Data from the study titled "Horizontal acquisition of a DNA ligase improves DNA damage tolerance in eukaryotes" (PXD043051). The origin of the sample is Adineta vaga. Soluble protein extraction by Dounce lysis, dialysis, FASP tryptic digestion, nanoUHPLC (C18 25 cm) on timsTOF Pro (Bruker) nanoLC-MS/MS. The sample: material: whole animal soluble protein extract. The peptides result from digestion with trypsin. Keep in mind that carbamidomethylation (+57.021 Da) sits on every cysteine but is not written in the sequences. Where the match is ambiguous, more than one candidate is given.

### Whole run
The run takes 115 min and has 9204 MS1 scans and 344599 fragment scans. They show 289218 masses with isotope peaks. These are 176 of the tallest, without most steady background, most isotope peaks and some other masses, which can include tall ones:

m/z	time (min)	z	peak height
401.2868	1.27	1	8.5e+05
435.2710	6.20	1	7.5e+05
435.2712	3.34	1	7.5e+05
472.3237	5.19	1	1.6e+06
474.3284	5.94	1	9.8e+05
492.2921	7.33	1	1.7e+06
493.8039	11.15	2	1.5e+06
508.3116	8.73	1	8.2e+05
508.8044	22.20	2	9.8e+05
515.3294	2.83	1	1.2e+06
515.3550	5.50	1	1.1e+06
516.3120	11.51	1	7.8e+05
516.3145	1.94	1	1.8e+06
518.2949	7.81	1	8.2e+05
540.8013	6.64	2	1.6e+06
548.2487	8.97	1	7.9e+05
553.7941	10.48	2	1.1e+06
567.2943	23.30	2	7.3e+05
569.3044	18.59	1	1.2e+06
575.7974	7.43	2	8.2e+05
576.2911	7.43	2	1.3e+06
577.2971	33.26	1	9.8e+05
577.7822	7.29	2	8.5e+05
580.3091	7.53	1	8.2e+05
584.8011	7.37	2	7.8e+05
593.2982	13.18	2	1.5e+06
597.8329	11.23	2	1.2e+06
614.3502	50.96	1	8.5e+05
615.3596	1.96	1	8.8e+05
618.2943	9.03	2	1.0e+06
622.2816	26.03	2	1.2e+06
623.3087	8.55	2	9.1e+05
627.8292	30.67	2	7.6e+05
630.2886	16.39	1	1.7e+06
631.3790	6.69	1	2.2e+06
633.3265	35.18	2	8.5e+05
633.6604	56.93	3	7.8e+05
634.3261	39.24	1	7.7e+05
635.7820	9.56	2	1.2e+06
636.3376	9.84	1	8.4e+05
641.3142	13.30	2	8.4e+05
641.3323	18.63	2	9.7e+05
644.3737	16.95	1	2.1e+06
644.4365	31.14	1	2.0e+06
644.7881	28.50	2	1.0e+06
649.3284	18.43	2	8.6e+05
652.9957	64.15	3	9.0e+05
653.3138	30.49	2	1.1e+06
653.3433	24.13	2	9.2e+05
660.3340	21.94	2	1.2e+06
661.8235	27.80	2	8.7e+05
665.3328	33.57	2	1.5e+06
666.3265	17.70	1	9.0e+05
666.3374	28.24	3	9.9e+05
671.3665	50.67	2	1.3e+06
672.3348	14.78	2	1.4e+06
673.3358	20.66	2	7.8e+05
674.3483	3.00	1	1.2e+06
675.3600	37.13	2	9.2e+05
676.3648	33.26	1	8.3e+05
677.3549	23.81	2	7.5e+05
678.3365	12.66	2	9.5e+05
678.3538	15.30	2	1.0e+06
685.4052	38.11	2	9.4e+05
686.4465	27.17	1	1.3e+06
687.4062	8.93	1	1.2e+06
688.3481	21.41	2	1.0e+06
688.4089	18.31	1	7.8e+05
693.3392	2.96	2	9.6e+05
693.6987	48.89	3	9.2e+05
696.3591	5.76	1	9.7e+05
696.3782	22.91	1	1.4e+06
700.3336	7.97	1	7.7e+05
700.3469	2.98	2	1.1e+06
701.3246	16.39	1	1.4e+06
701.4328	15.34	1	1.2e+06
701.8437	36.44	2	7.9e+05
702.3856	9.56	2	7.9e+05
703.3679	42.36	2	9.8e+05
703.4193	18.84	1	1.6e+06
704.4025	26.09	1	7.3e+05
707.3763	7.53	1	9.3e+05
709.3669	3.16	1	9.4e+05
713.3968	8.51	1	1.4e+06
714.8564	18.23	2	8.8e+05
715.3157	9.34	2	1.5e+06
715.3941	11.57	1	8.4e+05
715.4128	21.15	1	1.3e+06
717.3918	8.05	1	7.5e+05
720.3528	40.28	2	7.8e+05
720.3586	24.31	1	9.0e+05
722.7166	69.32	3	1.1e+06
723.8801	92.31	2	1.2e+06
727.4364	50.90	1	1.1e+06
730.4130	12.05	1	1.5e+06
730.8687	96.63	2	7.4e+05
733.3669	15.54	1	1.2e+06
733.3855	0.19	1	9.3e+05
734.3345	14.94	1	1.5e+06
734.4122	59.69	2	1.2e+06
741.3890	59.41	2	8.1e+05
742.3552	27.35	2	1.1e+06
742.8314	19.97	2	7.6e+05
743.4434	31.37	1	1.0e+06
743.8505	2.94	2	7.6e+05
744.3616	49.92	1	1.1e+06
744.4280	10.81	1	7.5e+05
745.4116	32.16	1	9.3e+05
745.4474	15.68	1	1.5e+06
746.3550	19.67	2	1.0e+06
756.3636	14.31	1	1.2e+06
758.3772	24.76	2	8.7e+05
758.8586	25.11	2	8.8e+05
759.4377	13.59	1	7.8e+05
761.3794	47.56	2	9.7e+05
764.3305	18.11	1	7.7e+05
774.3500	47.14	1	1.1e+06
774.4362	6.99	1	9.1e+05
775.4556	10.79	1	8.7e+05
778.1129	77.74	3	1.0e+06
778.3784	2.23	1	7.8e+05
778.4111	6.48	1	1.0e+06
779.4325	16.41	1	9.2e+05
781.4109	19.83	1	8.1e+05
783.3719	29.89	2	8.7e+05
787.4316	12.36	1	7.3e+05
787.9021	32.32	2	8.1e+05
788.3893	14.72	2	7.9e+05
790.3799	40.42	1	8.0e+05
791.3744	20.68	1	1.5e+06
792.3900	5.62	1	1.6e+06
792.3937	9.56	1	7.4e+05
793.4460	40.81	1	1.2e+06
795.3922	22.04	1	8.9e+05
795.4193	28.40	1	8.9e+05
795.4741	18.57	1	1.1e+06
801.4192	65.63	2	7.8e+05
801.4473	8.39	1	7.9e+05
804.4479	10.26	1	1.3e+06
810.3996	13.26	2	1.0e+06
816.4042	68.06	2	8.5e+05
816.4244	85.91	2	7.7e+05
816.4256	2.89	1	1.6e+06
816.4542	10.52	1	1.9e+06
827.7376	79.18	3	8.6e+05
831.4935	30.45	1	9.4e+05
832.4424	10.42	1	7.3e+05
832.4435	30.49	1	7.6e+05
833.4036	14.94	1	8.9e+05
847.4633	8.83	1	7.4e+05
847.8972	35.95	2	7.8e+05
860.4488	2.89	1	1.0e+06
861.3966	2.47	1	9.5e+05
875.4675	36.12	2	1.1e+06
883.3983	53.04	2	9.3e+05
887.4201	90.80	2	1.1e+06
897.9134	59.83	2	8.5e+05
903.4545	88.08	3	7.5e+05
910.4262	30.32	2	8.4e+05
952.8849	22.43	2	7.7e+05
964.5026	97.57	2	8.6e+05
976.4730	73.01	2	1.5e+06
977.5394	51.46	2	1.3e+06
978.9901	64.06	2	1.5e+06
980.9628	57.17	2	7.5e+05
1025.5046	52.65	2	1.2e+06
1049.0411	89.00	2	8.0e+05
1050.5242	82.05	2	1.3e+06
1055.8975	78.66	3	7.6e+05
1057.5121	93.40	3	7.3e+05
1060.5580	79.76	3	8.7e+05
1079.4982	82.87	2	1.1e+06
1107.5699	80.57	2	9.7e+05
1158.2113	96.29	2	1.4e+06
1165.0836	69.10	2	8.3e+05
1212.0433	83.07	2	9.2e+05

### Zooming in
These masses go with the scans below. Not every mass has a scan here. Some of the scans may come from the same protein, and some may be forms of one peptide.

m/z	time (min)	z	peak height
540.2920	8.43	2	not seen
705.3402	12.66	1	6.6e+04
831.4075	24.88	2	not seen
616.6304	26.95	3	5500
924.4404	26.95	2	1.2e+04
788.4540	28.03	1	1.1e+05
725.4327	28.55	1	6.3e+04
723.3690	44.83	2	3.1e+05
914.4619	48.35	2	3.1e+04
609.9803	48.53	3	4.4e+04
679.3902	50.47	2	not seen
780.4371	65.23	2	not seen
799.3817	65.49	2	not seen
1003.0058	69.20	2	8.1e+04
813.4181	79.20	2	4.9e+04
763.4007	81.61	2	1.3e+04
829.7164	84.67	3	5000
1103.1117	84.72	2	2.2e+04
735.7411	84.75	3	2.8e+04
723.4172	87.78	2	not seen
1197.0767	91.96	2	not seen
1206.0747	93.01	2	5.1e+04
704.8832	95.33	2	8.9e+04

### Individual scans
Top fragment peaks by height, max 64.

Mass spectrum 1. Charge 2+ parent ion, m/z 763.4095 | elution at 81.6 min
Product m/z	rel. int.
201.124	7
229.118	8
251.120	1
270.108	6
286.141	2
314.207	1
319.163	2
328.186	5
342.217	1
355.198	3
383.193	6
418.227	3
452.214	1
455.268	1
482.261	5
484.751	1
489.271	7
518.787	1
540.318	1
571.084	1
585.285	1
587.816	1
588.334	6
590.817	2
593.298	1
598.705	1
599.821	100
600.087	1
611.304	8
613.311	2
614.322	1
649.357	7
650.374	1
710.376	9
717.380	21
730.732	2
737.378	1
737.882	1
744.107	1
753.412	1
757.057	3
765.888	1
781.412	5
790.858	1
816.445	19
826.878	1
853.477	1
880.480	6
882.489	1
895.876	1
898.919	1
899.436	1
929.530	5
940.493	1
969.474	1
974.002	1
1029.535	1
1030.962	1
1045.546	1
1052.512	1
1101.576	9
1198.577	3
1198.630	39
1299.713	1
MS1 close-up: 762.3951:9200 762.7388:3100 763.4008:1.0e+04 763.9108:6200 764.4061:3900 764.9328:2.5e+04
Sequences that fit:
1) DLVPGDIVEVAVGDK, probability 99%
Source protein: Calcium-transporting ATPase (EDS130_LOCUS19693, A0A814NPH3, Adineta ricciae)
Fragment matches: [(319.16, "y3"), (418.23, "y4"), (489.27, "y5"), (588.33, "y6"), (717.38, "y7"), (816.45, "y8"), (929.53, "y9"), (1101.58, "y11"), (1198.63, "y12"), (599.82, "y12^2+"), (649.36, "y13^2+"), (229.12, "b2"), (328.19, "b3"), (482.26, "b5"), (710.38, "b7"), (590.82, "y12-18^2+"), (201.12, "a2"), (270.11, "internal PGD"), (286.14, "internal GDI"), (383.19, "internal PGDI"), (611.30, "internal PGDIVE")]

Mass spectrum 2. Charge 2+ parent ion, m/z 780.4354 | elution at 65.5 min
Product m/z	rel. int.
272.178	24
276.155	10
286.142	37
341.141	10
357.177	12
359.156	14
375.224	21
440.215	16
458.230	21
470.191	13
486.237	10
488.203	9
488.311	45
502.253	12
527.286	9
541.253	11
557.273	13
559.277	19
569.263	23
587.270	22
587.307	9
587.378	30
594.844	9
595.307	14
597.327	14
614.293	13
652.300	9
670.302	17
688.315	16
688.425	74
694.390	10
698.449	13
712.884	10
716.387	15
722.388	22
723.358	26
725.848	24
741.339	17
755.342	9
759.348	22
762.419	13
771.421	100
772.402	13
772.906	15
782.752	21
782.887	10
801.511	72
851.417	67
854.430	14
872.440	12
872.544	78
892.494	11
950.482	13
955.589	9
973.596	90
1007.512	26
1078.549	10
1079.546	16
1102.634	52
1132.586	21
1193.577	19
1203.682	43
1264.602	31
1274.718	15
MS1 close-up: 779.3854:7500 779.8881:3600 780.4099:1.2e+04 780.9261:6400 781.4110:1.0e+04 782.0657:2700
Sequences that fit:
1) VGEATETALTVLVEK, probability 99%
Source protein: Calcium-transporting ATPase (EDS130_LOCUS19693, A0A814NPH3, Adineta ricciae)
Fragment matches: [(276.16, "y2"), (375.22, "y3"), (488.31, "y4"), (587.38, "y5"), (688.43, "y6"), (801.51, "y7"), (872.54, "y8"), (973.60, "y9"), (1102.63, "y10"), (1203.68, "y11"), (1274.72, "y12"), (286.14, "b3"), (357.18, "b4"), (458.23, "b5"), (587.27, "b6"), (688.32, "b7"), (759.35, "b8"), (872.44, "b9"), (955.59, "y9-18"), (722.39, "y14-17^2+"), (440.22, "b5-18"), (569.26, "b6-18"), (670.30, "b7-18"), (741.34, "b8-18"), (854.43, "b9-18"), (559.28, "a6"), (771.42, "precursor-18^2+"), (359.16, "internal GEAT")]

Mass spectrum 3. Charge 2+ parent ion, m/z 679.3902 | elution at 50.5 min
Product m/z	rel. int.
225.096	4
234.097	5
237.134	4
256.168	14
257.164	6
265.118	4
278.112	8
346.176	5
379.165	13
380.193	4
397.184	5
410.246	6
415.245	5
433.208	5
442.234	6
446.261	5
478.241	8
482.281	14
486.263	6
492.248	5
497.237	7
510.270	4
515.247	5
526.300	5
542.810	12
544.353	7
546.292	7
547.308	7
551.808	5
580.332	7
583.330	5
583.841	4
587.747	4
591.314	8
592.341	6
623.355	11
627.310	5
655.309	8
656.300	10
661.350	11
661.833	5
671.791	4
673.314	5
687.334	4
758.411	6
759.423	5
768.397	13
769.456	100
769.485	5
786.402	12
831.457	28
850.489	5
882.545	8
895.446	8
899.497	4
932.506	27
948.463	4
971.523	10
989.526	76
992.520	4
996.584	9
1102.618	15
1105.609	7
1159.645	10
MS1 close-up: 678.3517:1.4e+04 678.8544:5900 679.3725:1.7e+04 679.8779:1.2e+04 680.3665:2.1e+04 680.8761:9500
Sequences that fit:
1) GVVIGTGLNTEIGK, probability 99%
Source protein: Calcium-transporting ATPase (EDS130_LOCUS19693, A0A814NPH3, Adineta ricciae)
Fragment matches: [(446.26, "y4"), (547.31, "y5"), (661.35, "y6"), (831.46, "y8"), (932.51, "y9"), (989.53, "y10"), (1102.62, "y11"), (551.81, "y11^2+"), (256.17, "b3"), (971.52, "y10-18"), (486.26, "y10-18^2+"), (592.34, "y12-18^2+")]

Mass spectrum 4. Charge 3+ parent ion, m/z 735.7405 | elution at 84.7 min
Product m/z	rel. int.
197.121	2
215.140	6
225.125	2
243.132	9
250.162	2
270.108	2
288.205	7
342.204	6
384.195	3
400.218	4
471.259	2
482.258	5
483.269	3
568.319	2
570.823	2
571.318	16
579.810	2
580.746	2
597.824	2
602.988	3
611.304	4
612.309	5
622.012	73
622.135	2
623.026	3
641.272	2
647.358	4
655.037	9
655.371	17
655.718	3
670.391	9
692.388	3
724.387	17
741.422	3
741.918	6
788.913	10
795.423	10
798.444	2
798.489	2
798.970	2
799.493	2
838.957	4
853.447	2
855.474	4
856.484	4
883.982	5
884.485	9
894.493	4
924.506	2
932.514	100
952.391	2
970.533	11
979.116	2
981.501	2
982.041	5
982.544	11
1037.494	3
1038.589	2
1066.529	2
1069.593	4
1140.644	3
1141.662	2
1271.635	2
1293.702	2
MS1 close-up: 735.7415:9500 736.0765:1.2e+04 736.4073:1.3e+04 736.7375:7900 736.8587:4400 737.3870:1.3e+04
Sequences that fit:
1) ELVPGDIVE[+14.0157]VAVGDKVPADIR, probability 85%
Source protein: a variant or close relative of Calcium-transporting ATPase (EDS130_LOCUS19693, A0A814NPH3, Adineta ricciae)
Fragment matches: [(288.21, "y2"), (571.32, "y5"), (670.39, "y6"), (798.49, "y7"), (970.53, "y9"), (1069.59, "y10"), (1140.64, "y11"), (570.82, "y11^2+"), (741.42, "y14^2+"), (855.47, "y16^2+"), (883.98, "y17^2+"), (932.51, "y18^2+"), (622.01, "y18^3+"), (982.04, "y19^2+"), (655.04, "y19^3+"), (1038.59, "y20^2+"), (243.13, "b2"), (342.20, "b3"), (611.30, "b6"), (724.39, "b7"), (225.13, "b2-18"), (215.14, "a2"), (270.11, "internal PGD"), (400.22, "internal VGDK"), (482.26, "internal PGDIV"), (655.37, "y19^3+ isotope"), (884.49, "y17^2+ isotope")]

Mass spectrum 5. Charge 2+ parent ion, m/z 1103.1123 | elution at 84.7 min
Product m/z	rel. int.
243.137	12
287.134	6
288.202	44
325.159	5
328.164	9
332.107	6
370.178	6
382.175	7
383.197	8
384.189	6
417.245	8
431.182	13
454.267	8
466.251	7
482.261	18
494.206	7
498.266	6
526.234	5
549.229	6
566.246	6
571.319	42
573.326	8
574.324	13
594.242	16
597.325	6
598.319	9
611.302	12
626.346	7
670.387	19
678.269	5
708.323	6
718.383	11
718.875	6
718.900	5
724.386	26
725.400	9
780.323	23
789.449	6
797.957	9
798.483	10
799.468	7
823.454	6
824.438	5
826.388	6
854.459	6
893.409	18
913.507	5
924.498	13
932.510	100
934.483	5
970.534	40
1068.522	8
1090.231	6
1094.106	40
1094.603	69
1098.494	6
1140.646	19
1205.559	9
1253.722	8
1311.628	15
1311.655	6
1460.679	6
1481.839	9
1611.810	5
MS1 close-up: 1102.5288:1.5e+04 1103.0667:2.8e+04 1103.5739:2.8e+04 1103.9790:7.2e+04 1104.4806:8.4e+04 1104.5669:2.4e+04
Same neutral mass and time as scan 4, whose b7, y2, y5, y6, y7, y9, y11 and y18^2+ recur. So it is probably the same peptide, although on its own this scan gives no match.
Sequences that fit: none found

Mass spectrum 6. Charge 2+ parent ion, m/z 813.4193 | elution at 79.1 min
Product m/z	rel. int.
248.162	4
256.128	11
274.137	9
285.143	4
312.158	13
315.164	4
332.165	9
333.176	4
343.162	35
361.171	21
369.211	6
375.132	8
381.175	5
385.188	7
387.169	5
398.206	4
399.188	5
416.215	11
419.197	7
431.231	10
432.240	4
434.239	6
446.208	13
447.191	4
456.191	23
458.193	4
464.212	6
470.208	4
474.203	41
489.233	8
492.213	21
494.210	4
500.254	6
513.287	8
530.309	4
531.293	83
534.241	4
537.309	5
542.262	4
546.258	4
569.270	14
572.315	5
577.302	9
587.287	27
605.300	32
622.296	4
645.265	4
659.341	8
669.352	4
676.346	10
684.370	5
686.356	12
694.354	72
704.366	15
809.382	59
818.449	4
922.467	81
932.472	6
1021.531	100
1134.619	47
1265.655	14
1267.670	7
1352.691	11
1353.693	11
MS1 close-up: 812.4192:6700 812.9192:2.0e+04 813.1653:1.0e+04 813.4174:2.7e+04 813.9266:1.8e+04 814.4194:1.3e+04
Sequences that fit:
1) SSVSMIVIDYPWTK, probability 99%
Source protein: Calcium-transporting ATPase (EDS130_LOCUS19693, A0A814NPH3, Adineta ricciae)
Fragment matches: [(248.16, "y2"), (434.24, "y3"), (531.29, "y4"), (694.35, "y5"), (809.38, "y6"), (922.47, "y7"), (1021.53, "y8"), (1134.62, "y9"), (1265.66, "y10"), (1352.69, "y11"), (274.14, "b3"), (361.17, "b4"), (492.21, "b5"), (605.30, "b6"), (704.37, "b7"), (932.47, "b9"), (513.29, "y4-18"), (676.35, "y5-18"), (256.13, "b3-18"), (343.16, "b4-18"), (474.20, "b5-18"), (587.29, "b6-18"), (686.36, "b7-18"), (333.18, "a4"), (577.30, "a6"), (332.17, "internal SMI"), (385.19, "internal PWT"), (431.23, "internal VSMI"), (489.23, "internal IDYP"), (1353.69, "y11 isotope")]

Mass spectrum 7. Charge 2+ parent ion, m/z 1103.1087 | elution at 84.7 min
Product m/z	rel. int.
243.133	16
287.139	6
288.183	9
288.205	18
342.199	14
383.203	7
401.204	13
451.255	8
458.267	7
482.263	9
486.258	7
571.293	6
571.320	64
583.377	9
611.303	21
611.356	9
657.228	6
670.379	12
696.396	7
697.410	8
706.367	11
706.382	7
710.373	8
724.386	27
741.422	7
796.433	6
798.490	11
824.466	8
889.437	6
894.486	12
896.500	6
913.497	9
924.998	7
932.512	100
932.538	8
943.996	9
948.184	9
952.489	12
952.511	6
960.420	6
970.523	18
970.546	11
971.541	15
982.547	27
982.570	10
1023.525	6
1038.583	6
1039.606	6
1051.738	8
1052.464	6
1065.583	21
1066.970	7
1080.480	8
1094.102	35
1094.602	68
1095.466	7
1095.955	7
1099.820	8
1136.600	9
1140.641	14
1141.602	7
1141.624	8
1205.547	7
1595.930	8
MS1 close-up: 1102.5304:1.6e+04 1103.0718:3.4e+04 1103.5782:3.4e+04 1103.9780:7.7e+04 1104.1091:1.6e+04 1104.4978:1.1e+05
The same neutral mass as scan 4, at another charge and at about the same time. Recurring here: that scan's y5, y6, y7, y9, y11, y14^2+, y18^2+ and y20^2+.
Sequences that fit:
1) ELVPGDIVE[+14.0157]VAVGDKVPADIR, probability 80%
Source protein: a variant or close relative of Calcium-transporting ATPase (EDS130_LOCUS19693, A0A814NPH3, Adineta ricciae), if the peptide is right
Fragment matches: [(288.21, "y2"), (571.32, "y5"), (670.38, "y6"), (798.49, "y7"), (913.50, "y8"), (970.52, "y9"), (1140.64, "y11"), (741.42, "y14^2+"), (932.51, "y18^2+"), (1038.58, "y20^2+"), (243.13, "b2"), (342.20, "b3"), (611.30, "b6"), (724.39, "b7"), (1065.58, "b10"), (1136.60, "b11"), (896.50, "y8-17"), (952.51, "y9-18"), (611.36, "y12-18^2+"), (706.38, "b7-18"), (696.40, "a7"), (1094.10, "precursor-18^2+"), (1094.60, "precursor-17^2+"), (482.26, "internal PGDIV")]

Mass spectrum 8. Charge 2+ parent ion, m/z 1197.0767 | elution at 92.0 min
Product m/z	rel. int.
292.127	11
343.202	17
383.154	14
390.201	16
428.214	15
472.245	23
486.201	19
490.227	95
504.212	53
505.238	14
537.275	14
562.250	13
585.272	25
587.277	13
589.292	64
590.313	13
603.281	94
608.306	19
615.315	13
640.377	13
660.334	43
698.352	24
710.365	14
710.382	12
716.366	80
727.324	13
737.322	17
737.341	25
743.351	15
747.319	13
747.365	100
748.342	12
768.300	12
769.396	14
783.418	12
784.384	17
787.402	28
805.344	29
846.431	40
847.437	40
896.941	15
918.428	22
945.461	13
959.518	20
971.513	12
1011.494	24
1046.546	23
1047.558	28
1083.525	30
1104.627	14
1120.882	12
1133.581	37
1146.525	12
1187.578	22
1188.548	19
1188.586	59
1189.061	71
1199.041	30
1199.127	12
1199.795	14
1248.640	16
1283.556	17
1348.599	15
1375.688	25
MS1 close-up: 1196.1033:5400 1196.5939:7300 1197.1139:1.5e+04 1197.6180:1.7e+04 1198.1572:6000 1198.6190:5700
Sequences that fit:
1) TAAEMVLADD[-18.0106]NFSSIVSAVEEGR, probability 45%
2) TAAEMVLAD[-18.0106]DNFSSIVSAVEEGR, probability 45%
Source protein: Calcium-transporting ATPase (EDS130_LOCUS19693, A0A814NPH3, Adineta ricciae)
Fragment matches (top candidate): [(490.23, "y4"), (589.29, "y5"), (660.33, "y6"), (747.37, "y7"), (846.43, "y8"), (959.52, "y9"), (1046.55, "y10"), (1133.58, "y11"), (945.46, "y18^2+"), (504.21, "b5"), (603.28, "b6"), (716.37, "b7"), (787.40, "b8"), (486.20, "b5-18"), (585.27, "b6-18"), (698.35, "b7-18"), (769.40, "b8-18"), (1188.55, "precursor-17^2+"), (847.44, "y8 isotope"), (1047.56, "y10 isotope")]

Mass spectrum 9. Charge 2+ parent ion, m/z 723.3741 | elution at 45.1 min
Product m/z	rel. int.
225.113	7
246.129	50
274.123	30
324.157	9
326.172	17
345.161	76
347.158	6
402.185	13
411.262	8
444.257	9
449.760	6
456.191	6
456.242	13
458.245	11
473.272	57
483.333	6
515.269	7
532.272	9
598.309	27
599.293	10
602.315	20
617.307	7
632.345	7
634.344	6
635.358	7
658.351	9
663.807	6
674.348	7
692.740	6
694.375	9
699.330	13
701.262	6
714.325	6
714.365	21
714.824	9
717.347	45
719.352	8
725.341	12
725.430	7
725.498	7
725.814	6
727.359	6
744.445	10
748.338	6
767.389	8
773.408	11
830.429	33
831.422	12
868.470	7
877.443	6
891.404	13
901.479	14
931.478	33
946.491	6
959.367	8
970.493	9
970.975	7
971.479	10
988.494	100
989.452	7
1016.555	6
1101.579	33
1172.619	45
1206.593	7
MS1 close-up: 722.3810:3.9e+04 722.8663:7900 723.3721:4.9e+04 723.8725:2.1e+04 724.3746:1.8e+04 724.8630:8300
Sequences that fit:
1) CLALGTIDDP[+15.9949]VQK, probability 70%
Source protein: a variant or close relative of Calcium-transporting ATPase (EDS130_LOCUS19693, A0A814NPH3, Adineta ricciae), if the peptide is right
Fragment matches: [(602.32, "y5"), (717.35, "y6"), (830.43, "y7"), (931.48, "y8"), (988.49, "y9"), (1101.58, "y10"), (1172.62, "y11"), (274.12, "b2"), (345.16, "b3"), (458.25, "b4"), (515.27, "b5"), (699.33, "y6-18"), (970.49, "y9-18"), (971.48, "y9-17"), (598.31, "b6-18"), (246.13, "a2"), (714.37, "precursor-18^2+")]

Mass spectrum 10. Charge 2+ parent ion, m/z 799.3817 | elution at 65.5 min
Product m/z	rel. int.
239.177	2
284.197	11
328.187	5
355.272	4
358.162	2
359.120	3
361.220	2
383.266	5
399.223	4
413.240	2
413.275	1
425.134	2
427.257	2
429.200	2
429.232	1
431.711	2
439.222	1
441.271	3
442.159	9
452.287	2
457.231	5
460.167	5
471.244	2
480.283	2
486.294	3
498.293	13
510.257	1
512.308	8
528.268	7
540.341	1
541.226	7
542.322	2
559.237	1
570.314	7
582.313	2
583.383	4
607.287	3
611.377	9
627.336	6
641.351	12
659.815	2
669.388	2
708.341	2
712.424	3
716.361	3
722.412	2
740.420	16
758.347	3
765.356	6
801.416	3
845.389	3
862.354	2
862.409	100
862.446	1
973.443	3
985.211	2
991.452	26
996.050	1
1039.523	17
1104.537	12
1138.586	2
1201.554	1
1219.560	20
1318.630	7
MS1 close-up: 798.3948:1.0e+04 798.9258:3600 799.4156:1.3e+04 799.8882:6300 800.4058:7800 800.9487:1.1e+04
Sequences that fit:
1) NDETVPLASFYDAR, probability 90%
Source protein: Uncharacterized protein (XAT740_LOCUS18651, A0A814PIU6, Adineta ricciae)
Fragment matches: [(758.35, "y6"), (1039.52, "y9"), (1138.59, "y10"), (359.12, "b3"), (460.17, "b4"), (559.24, "b5"), (442.16, "b4-18"), (541.23, "b5-18"), (1219.56, "b11-18")]

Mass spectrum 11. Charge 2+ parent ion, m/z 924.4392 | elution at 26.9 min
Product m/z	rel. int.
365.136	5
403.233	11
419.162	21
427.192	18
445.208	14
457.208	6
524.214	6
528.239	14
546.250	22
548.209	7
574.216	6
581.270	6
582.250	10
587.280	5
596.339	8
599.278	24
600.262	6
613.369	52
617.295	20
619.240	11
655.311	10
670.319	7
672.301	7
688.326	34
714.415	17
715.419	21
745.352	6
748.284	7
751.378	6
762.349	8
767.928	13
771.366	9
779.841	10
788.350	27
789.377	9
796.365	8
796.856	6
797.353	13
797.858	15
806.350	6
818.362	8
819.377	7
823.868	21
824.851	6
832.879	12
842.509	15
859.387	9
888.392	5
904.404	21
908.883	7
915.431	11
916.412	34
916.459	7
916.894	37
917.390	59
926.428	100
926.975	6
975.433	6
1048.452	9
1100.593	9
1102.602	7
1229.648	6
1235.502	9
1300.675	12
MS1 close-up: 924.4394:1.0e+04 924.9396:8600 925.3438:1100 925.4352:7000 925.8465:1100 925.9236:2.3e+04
Sequences that fit:
1) SEMAEAEEEKTPLQQK, probability 99%
Source protein: Calcium-transporting ATPase (EDS130_LOCUS19693, A0A814NPH3, Adineta ricciae)
Fragment matches: [(403.23, "y3"), (613.37, "y5"), (714.42, "y6"), (842.51, "y7"), (1100.59, "y9"), (1229.65, "y10"), (1300.68, "y11"), (419.16, "b4"), (548.21, "b5"), (619.24, "b6"), (748.28, "b7"), (1235.50, "b11"), (596.34, "y5-17"), (915.43, "precursor-18^2+")]

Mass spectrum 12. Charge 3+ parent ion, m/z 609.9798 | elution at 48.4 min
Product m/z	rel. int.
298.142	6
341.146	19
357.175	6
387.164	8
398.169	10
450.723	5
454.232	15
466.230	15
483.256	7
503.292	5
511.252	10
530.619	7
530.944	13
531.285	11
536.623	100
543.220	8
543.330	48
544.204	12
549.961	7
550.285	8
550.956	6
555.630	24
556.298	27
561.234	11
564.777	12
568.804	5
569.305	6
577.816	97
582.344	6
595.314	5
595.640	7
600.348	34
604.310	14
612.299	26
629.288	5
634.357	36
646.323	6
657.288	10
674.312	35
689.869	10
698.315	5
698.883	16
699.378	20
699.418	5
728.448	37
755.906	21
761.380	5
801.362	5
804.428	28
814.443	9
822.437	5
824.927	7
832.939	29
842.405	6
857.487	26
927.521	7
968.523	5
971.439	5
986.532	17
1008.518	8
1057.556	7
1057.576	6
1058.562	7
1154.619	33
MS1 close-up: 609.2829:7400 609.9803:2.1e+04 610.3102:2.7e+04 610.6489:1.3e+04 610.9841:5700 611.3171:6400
Sequences that fit:
1) YGPNELPAEEGKPLWK, probability 99%
Source protein: Calcium-transporting ATPase (EDS130_LOCUS19693, A0A814NPH3, Adineta ricciae)
Fragment matches: [(543.33, "y4"), (728.45, "y6"), (857.49, "y7"), (986.53, "y8"), (1057.58, "y9"), (1154.62, "y10"), (577.82, "y10^2+"), (634.36, "y11^2+"), (698.88, "y12^2+"), (755.91, "y13^2+"), (804.43, "y14^2+"), (536.62, "y14^3+"), (832.94, "y15^2+"), (555.63, "y15^3+"), (561.23, "b5"), (674.31, "b6"), (842.41, "b8"), (971.44, "b9"), (968.52, "y8-18"), (568.80, "y10-18^2+"), (569.31, "y10-17^2+"), (689.87, "y12-18^2+"), (543.22, "b5-18"), (544.20, "b5-17"), (657.29, "b6-17"), (646.32, "a6"), (604.31, "precursor-17^3+"), (298.14, "internal PAE"), (341.15, "internal PNE"), (357.18, "internal NEL"), (398.17, "internal GPNE"), (454.23, "internal PNEL"), (612.30, "internal PAEEGK")]

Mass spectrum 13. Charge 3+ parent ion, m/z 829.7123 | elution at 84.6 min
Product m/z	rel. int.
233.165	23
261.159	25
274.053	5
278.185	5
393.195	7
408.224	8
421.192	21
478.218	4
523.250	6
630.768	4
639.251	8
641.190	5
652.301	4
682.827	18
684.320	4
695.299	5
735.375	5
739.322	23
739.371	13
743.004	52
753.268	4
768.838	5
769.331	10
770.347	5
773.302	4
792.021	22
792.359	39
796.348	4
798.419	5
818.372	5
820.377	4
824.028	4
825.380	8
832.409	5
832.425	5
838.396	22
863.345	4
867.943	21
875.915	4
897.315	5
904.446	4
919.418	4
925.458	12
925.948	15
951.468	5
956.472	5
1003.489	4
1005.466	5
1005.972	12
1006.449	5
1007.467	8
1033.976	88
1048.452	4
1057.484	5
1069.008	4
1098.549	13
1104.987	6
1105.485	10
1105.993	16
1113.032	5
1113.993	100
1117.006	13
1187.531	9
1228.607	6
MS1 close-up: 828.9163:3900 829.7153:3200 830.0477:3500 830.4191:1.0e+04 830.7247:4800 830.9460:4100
Sequences that fit: unassigned

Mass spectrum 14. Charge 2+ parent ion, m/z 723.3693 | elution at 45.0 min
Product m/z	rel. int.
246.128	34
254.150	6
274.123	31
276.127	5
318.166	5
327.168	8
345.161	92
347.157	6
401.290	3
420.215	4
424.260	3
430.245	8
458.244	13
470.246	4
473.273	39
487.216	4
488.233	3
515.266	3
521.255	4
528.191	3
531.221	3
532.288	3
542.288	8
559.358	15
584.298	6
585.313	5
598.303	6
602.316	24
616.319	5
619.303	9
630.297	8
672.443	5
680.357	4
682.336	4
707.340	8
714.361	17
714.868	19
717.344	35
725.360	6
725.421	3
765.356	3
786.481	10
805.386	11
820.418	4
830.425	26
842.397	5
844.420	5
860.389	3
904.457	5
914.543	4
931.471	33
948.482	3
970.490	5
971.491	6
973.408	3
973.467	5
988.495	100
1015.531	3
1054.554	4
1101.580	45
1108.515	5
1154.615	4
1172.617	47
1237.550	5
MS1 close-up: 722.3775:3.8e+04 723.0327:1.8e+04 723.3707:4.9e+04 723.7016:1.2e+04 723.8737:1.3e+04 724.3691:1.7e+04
Sequences that fit:
1) CLALGTIDDP[+15.9949]VQK, probability 70%
Source protein: a variant or close relative of Calcium-transporting ATPase (EDS130_LOCUS19693, A0A814NPH3, Adineta ricciae), if the peptide is right
Fragment matches: [(602.32, "y5"), (717.34, "y6"), (830.43, "y7"), (931.47, "y8"), (988.50, "y9"), (1101.58, "y10"), (1172.62, "y11"), (274.12, "b2"), (345.16, "b3"), (458.24, "b4"), (515.27, "b5"), (616.32, "b6"), (844.42, "b8"), (970.49, "y9-18"), (542.29, "y10-18^2+"), (1154.62, "y11-18"), (598.30, "b6-18"), (246.13, "a2"), (714.36, "precursor-18^2+"), (714.87, "precursor-18^2+ isotope"), (971.49, "y9-18 isotope")]

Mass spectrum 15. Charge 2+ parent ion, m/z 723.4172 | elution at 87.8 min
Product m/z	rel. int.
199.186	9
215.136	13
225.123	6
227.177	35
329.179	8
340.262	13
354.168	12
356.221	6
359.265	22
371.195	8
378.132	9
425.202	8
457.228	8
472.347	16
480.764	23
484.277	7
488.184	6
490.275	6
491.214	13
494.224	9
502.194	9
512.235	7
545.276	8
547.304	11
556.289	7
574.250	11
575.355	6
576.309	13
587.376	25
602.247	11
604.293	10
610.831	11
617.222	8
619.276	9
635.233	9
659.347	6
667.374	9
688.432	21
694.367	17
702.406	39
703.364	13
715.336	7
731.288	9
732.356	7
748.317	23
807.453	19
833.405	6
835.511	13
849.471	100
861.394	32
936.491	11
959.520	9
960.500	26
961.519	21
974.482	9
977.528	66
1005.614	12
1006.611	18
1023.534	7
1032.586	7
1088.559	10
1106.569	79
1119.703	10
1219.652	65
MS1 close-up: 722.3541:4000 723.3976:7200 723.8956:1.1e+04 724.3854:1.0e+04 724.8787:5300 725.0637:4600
Sequences that fit:
1) LILEQFDDLLVK, probability 99%
Source protein: Calcium-transporting ATPase (EDS130_LOCUS19693, A0A814NPH3, Adineta ricciae)
Fragment matches: [(359.27, "y3"), (472.35, "y4"), (587.38, "y5"), (702.41, "y6"), (849.47, "y7"), (977.53, "y8"), (1106.57, "y9"), (1219.65, "y10"), (227.18, "b2"), (340.26, "b3"), (974.48, "b8"), (959.52, "y8-18"), (960.50, "y8-17"), (1088.56, "y9-18"), (545.28, "y9-17^2+"), (371.20, "internal LEQ"), (378.13, "internal FDD"), (457.23, "internal DDLL"), (484.28, "internal ILEQ"), (491.21, "internal FDDL")]

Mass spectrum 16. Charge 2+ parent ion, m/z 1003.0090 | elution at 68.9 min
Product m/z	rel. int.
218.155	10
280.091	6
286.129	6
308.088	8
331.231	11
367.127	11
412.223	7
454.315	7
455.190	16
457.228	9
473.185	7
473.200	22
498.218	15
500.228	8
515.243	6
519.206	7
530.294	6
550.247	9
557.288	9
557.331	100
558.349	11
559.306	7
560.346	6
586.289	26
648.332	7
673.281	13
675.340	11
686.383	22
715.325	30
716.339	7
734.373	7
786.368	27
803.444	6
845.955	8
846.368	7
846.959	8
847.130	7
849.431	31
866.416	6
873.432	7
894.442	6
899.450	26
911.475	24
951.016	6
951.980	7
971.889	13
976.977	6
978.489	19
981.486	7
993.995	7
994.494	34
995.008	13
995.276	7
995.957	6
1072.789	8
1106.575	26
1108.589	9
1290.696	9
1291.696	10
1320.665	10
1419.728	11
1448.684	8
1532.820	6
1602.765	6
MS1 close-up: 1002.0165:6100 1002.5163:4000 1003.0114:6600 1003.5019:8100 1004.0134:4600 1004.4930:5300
Sequences that fit:
1) NAESAIEALKEYEPEIAK, probability 99%
Source protein: Calcium-transporting ATPase (EDS130_LOCUS19693, A0A814NPH3, Adineta ricciae)
Fragment matches: [(331.23, "y3"), (557.33, "y5"), (686.38, "y6"), (849.43, "y7"), (978.49, "y8"), (1106.58, "y9"), (1290.70, "y11"), (1419.73, "y12"), (1532.82, "y13"), (845.96, "y15^2+"), (473.20, "b5"), (586.29, "b6"), (715.33, "b7"), (786.37, "b8"), (899.45, "b9"), (1448.68, "b13"), (894.44, "b16^2+"), (455.19, "b5-18"), (716.34, "b13-17^2+"), (994.00, "precursor-18^2+"), (994.49, "precursor-17^2+"), (519.21, "internal EYEP"), (1291.70, "y11 isotope")]

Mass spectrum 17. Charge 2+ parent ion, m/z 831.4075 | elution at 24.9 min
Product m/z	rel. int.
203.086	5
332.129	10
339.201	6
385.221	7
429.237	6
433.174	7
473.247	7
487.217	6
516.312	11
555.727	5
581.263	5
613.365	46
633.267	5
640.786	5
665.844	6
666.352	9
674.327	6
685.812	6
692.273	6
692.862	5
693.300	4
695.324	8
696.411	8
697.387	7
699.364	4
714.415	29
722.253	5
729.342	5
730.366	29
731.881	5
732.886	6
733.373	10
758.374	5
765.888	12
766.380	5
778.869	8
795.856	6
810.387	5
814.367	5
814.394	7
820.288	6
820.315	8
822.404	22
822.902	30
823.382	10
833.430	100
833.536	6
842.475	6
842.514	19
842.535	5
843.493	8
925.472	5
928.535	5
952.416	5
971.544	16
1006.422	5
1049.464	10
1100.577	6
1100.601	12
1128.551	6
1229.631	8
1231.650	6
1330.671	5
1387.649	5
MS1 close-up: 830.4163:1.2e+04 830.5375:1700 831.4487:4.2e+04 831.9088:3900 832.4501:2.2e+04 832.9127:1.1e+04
Sequences that fit:
1) MAETEEEKTPLQQK, probability 99%
Source protein: a variant or close relative of Calcium-transporting ATPase (EDS130_LOCUS19693, A0A814NPH3, Adineta ricciae)
Fragment matches: [(516.31, "y4"), (613.37, "y5"), (714.42, "y6"), (842.51, "y7"), (971.54, "y8"), (1100.60, "y9"), (1229.63, "y10"), (1330.67, "y11"), (665.84, "y11^2+"), (730.37, "y12^2+"), (765.89, "y13^2+"), (203.09, "b2"), (332.13, "b3"), (433.17, "b4"), (820.32, "b7"), (1049.46, "b9"), (1387.65, "b12"), (385.22, "y3-18"), (696.41, "y6-18"), (697.39, "y6-17"), (685.81, "b12-17^2+"), (822.40, "precursor-18^2+"), (822.90, "precursor-17^2+"), (339.20, "internal PLQ"), (666.35, "y11^2+ isotope")]

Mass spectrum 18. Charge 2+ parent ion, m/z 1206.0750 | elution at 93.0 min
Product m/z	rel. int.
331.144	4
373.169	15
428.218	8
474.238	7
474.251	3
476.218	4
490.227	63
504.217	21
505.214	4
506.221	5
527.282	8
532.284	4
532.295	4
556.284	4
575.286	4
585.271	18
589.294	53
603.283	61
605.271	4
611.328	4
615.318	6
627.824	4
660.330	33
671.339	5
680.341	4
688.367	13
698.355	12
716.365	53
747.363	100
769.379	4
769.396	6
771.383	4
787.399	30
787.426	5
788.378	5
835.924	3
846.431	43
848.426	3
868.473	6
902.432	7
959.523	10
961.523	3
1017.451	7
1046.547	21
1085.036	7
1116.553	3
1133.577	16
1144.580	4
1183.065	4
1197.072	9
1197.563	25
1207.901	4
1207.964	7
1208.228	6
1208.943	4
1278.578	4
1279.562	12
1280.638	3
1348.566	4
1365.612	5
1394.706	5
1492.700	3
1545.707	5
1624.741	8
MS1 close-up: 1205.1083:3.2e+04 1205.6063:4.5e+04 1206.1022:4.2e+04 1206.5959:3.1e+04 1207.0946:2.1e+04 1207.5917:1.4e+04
Sequences that fit:
1) TAAEMVLADDNFSSIVSAVEEGR, probability 99%
Source protein: Calcium-transporting ATPase (EDS130_LOCUS19693, A0A814NPH3, Adineta ricciae)
Fragment matches: [(490.23, "y4"), (589.29, "y5"), (660.33, "y6"), (747.36, "y7"), (846.43, "y8"), (959.52, "y9"), (1046.55, "y10"), (1133.58, "y11"), (1280.64, "y12"), (1394.71, "y13"), (1624.74, "y15"), (373.17, "b4"), (504.22, "b5"), (603.28, "b6"), (716.37, "b7"), (787.40, "b8"), (902.43, "b9"), (1017.45, "b10"), (1278.58, "b12"), (1365.61, "b13"), (1116.55, "y11-17"), (1492.70, "y14-17"), (585.27, "b6-18"), (698.36, "b7-18"), (769.40, "b8-18"), (1348.57, "b13-17"), (476.22, "a5"), (575.29, "a6"), (688.37, "a7"), (1197.07, "precursor-18^2+"), (1197.56, "precursor-17^2+")]

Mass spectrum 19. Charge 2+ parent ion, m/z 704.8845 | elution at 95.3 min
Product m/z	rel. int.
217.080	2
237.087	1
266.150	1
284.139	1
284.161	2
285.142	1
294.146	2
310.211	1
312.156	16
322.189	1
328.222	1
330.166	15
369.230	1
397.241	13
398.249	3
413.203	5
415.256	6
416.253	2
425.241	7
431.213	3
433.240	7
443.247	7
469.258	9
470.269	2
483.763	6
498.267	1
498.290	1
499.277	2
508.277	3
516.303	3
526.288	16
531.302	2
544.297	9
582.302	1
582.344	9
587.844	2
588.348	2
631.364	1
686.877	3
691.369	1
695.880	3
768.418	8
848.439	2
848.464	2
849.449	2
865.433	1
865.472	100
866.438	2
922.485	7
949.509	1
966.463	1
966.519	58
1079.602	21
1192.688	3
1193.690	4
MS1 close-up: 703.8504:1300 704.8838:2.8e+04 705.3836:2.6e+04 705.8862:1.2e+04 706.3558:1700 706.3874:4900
Sequences that fit:
1) ESLITPWLFFR, probability 99%
Source protein: Calcium-transporting ATPase (EDS130_LOCUS19693, A0A814NPH3, Adineta ricciae)
Fragment matches: [(322.19, "y2"), (469.26, "y3"), (582.34, "y4"), (768.42, "y5"), (865.47, "y6"), (433.24, "y6^2+"), (966.52, "y7"), (483.76, "y7^2+"), (1079.60, "y8"), (1192.69, "y9"), (217.08, "b2"), (330.17, "b3"), (443.25, "b4"), (544.30, "b5"), (848.44, "y6-17"), (531.30, "y8-18^2+"), (587.84, "y9-18^2+"), (631.36, "y10-18^2+"), (312.16, "b3-18"), (425.24, "b4-18"), (526.29, "b5-18"), (415.26, "a4"), (516.30, "a5"), (695.88, "precursor-18^2+"), (284.14, "internal PW"), (310.21, "internal LIT-18"), (328.22, "internal LIT"), (588.35, "y9-18^2+ isotope"), (1193.69, "y9 isotope")]

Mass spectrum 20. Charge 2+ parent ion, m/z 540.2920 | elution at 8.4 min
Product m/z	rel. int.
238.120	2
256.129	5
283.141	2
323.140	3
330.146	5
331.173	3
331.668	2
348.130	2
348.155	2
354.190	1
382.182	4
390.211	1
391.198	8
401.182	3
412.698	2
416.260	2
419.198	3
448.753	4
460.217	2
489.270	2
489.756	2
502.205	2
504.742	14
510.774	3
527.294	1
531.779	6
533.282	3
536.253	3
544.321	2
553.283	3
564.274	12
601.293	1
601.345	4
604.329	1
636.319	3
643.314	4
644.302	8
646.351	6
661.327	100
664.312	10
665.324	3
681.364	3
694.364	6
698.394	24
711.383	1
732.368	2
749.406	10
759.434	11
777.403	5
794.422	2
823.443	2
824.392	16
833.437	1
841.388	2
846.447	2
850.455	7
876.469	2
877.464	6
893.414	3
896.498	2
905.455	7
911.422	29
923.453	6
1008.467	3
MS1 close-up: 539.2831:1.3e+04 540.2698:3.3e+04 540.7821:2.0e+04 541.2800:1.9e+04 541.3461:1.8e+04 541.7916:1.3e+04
Sequences that fit:
1) [-17.0265]-QNRPGQIQR, probability 99%
Source protein: Calcium-transporting ATPase (EDS130_LOCUS19693, A0A814NPH3, Adineta ricciae)
Fragment matches: [(416.26, "y3"), (544.32, "y4"), (601.35, "y5"), (698.39, "y6"), (382.18, "b3"), (536.25, "b5"), (664.31, "b6"), (777.40, "b7"), (905.46, "b8"), (527.29, "y4-17"), (681.36, "y6-17"), (354.19, "a3"), (636.32, "a6"), (749.41, "a7"), (877.46, "a8"), (531.78, "precursor-17^2+")]

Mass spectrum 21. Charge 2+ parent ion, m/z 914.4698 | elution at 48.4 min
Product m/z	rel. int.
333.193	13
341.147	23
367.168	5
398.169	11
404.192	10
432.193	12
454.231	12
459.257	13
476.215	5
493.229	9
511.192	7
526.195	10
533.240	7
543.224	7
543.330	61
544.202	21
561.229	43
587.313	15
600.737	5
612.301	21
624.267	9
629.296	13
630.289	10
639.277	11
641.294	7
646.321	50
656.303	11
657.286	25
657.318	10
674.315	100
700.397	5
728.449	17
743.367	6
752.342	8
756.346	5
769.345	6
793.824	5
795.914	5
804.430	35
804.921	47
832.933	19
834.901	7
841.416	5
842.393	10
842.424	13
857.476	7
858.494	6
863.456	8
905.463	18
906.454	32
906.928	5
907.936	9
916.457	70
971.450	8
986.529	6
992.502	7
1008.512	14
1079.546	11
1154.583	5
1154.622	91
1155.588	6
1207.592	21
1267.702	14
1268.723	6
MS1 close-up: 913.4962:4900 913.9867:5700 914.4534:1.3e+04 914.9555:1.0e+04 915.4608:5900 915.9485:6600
Same neutral mass as scan 12, in a different charge state and at about the same time. Recurring here: scan 12's b9, y4, y6, y7, y8, y10, y14^2+ and y15^2+.
Sequences that fit:
1) YGPNELPAEEGKPLWK, probability 99%
Source protein: Calcium-transporting ATPase (EDS130_LOCUS19693, A0A814NPH3, Adineta ricciae)
Fragment matches: [(333.19, "y2"), (543.33, "y4"), (728.45, "y6"), (857.48, "y7"), (986.53, "y8"), (1154.62, "y10"), (1267.70, "y11"), (804.43, "y14^2+"), (832.93, "y15^2+"), (432.19, "b4"), (561.23, "b5"), (674.32, "b6"), (842.39, "b8"), (971.45, "b9"), (841.42, "b15^2+"), (795.91, "y14-17^2+"), (543.22, "b5-18"), (544.20, "b5-17"), (656.30, "b6-18"), (657.29, "b6-17"), (404.19, "a4"), (533.24, "a5"), (646.32, "a6"), (905.46, "precursor-18^2+"), (341.15, "internal PNE"), (398.17, "internal GPNE"), (454.23, "internal PNEL"), (612.30, "internal PAEEGK")]

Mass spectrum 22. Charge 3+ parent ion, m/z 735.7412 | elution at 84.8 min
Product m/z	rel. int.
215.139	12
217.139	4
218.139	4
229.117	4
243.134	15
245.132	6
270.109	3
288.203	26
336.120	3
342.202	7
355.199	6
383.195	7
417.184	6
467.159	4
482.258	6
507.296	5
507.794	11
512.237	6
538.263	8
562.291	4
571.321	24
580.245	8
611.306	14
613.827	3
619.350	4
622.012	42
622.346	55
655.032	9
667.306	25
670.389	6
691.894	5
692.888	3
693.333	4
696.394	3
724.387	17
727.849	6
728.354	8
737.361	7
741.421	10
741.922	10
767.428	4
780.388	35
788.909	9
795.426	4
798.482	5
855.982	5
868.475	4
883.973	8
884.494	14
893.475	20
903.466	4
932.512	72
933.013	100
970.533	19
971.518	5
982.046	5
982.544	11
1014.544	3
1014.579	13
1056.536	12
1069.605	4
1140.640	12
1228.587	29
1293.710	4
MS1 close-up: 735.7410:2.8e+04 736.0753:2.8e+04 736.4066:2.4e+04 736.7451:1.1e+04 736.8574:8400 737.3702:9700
Same precursor as scan 4 and at about the same time. The peaks in common include that scan's y9, y10, y11, y14^2+, y18^2+, y18^3+, y19^2+ and y19^3+.
Sequences that fit:
1) ELVPGDIVE[+14.0157]VAVGDKVPADIR, probability 85%
Source protein: a variant or close relative of Calcium-transporting ATPase (EDS130_LOCUS19693, A0A814NPH3, Adineta ricciae)
Fragment matches: [(288.20, "y2"), (571.32, "y5"), (670.39, "y6"), (798.48, "y7"), (970.53, "y9"), (1069.61, "y10"), (1140.64, "y11"), (691.89, "y13^2+"), (741.42, "y14^2+"), (932.51, "y18^2+"), (622.01, "y18^3+"), (982.05, "y19^2+"), (655.03, "y19^3+"), (243.13, "b2"), (342.20, "b3"), (611.31, "b6"), (724.39, "b7"), (893.48, "b18-17^2+"), (215.14, "a2"), (696.39, "a7"), (270.11, "internal PGD"), (383.20, "internal PGDI"), (482.26, "internal PGDIV"), (622.35, "y18^3+ isotope"), (741.92, "y14^2+ isotope"), (933.01, "y18^2+ isotope"), (982.54, "y19^2+ isotope")]

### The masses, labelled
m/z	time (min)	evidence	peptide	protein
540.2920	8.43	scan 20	[-17.0265]-QNRPGQIQR	Calcium-transporting ATPase (A0A814NPH3)
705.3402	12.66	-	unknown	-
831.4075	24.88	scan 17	MAETEEEKTPLQQK	a variant or close relative of Calcium-transporting ATPase (A0A814NPH3)
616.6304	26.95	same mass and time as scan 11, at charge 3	SEMAEAEEEKTPLQQK	Calcium-transporting ATPase (A0A814NPH3)
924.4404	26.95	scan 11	SEMAEAEEEKTPLQQK	Calcium-transporting ATPase (A0A814NPH3)
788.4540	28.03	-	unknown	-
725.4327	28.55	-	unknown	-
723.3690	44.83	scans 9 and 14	CLALGTIDDP[+15.9949]VQK (uncertain)	a variant or close relative of Calcium-transporting ATPase (A0A814NPH3), if the peptide is right
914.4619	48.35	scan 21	YGPNELPAEEGKPLWK	Calcium-transporting ATPase (A0A814NPH3)
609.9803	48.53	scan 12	YGPNELPAEEGKPLWK	Calcium-transporting ATPase (A0A814NPH3)
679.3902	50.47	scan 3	GVVIGTGLNTEIGK	Calcium-transporting ATPase (A0A814NPH3)
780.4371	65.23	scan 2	VGEATETALTVLVEK	Calcium-transporting ATPase (A0A814NPH3)
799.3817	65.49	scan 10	NDETVPLASFYDAR	Uncharacterized protein (A0A814PIU6)
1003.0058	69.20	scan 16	NAESAIEALKEYEPEIAK	Calcium-transporting ATPase (A0A814NPH3)
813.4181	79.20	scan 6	SSVSMIVIDYPWTK	Calcium-transporting ATPase (A0A814NPH3)
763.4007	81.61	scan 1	DLVPGDIVEVAVGDK	Calcium-transporting ATPase (A0A814NPH3)
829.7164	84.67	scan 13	unknown	-
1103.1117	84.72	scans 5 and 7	ELVPGDIVE[+14.0157]VAVGDKVPADIR (uncertain)	a variant or close relative of Calcium-transporting ATPase (A0A814NPH3), if the peptide is right
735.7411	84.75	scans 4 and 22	ELVPGDIVE[+14.0157]VAVGDKVPADIR	a variant or close relative of Calcium-transporting ATPase (A0A814NPH3)
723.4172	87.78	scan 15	LILEQFDDLLVK	Calcium-transporting ATPase (A0A814NPH3)
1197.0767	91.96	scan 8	TAAEMVLADD[-18.0106]NFSSIVSAVEEGR (site uncertain)	Calcium-transporting ATPase (A0A814NPH3)
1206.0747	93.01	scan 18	TAAEMVLADDNFSSIVSAVEEGR	Calcium-transporting ATPase (A0A814NPH3)
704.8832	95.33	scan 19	ESLITPWLFFR	Calcium-transporting ATPase (A0A814NPH3)

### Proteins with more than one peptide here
- Scans 1, 2, 3, 4, 6, 8, 11, 12, 15, 16, 17, 18, 19, 20, 21 and 22: 13 peptides of Calcium-transporting ATPase (EDS130_LOCUS19693, A0A814NPH3, Adineta ricciae) or of its close relatives. Scans 7, 9 and 14 may belong here too.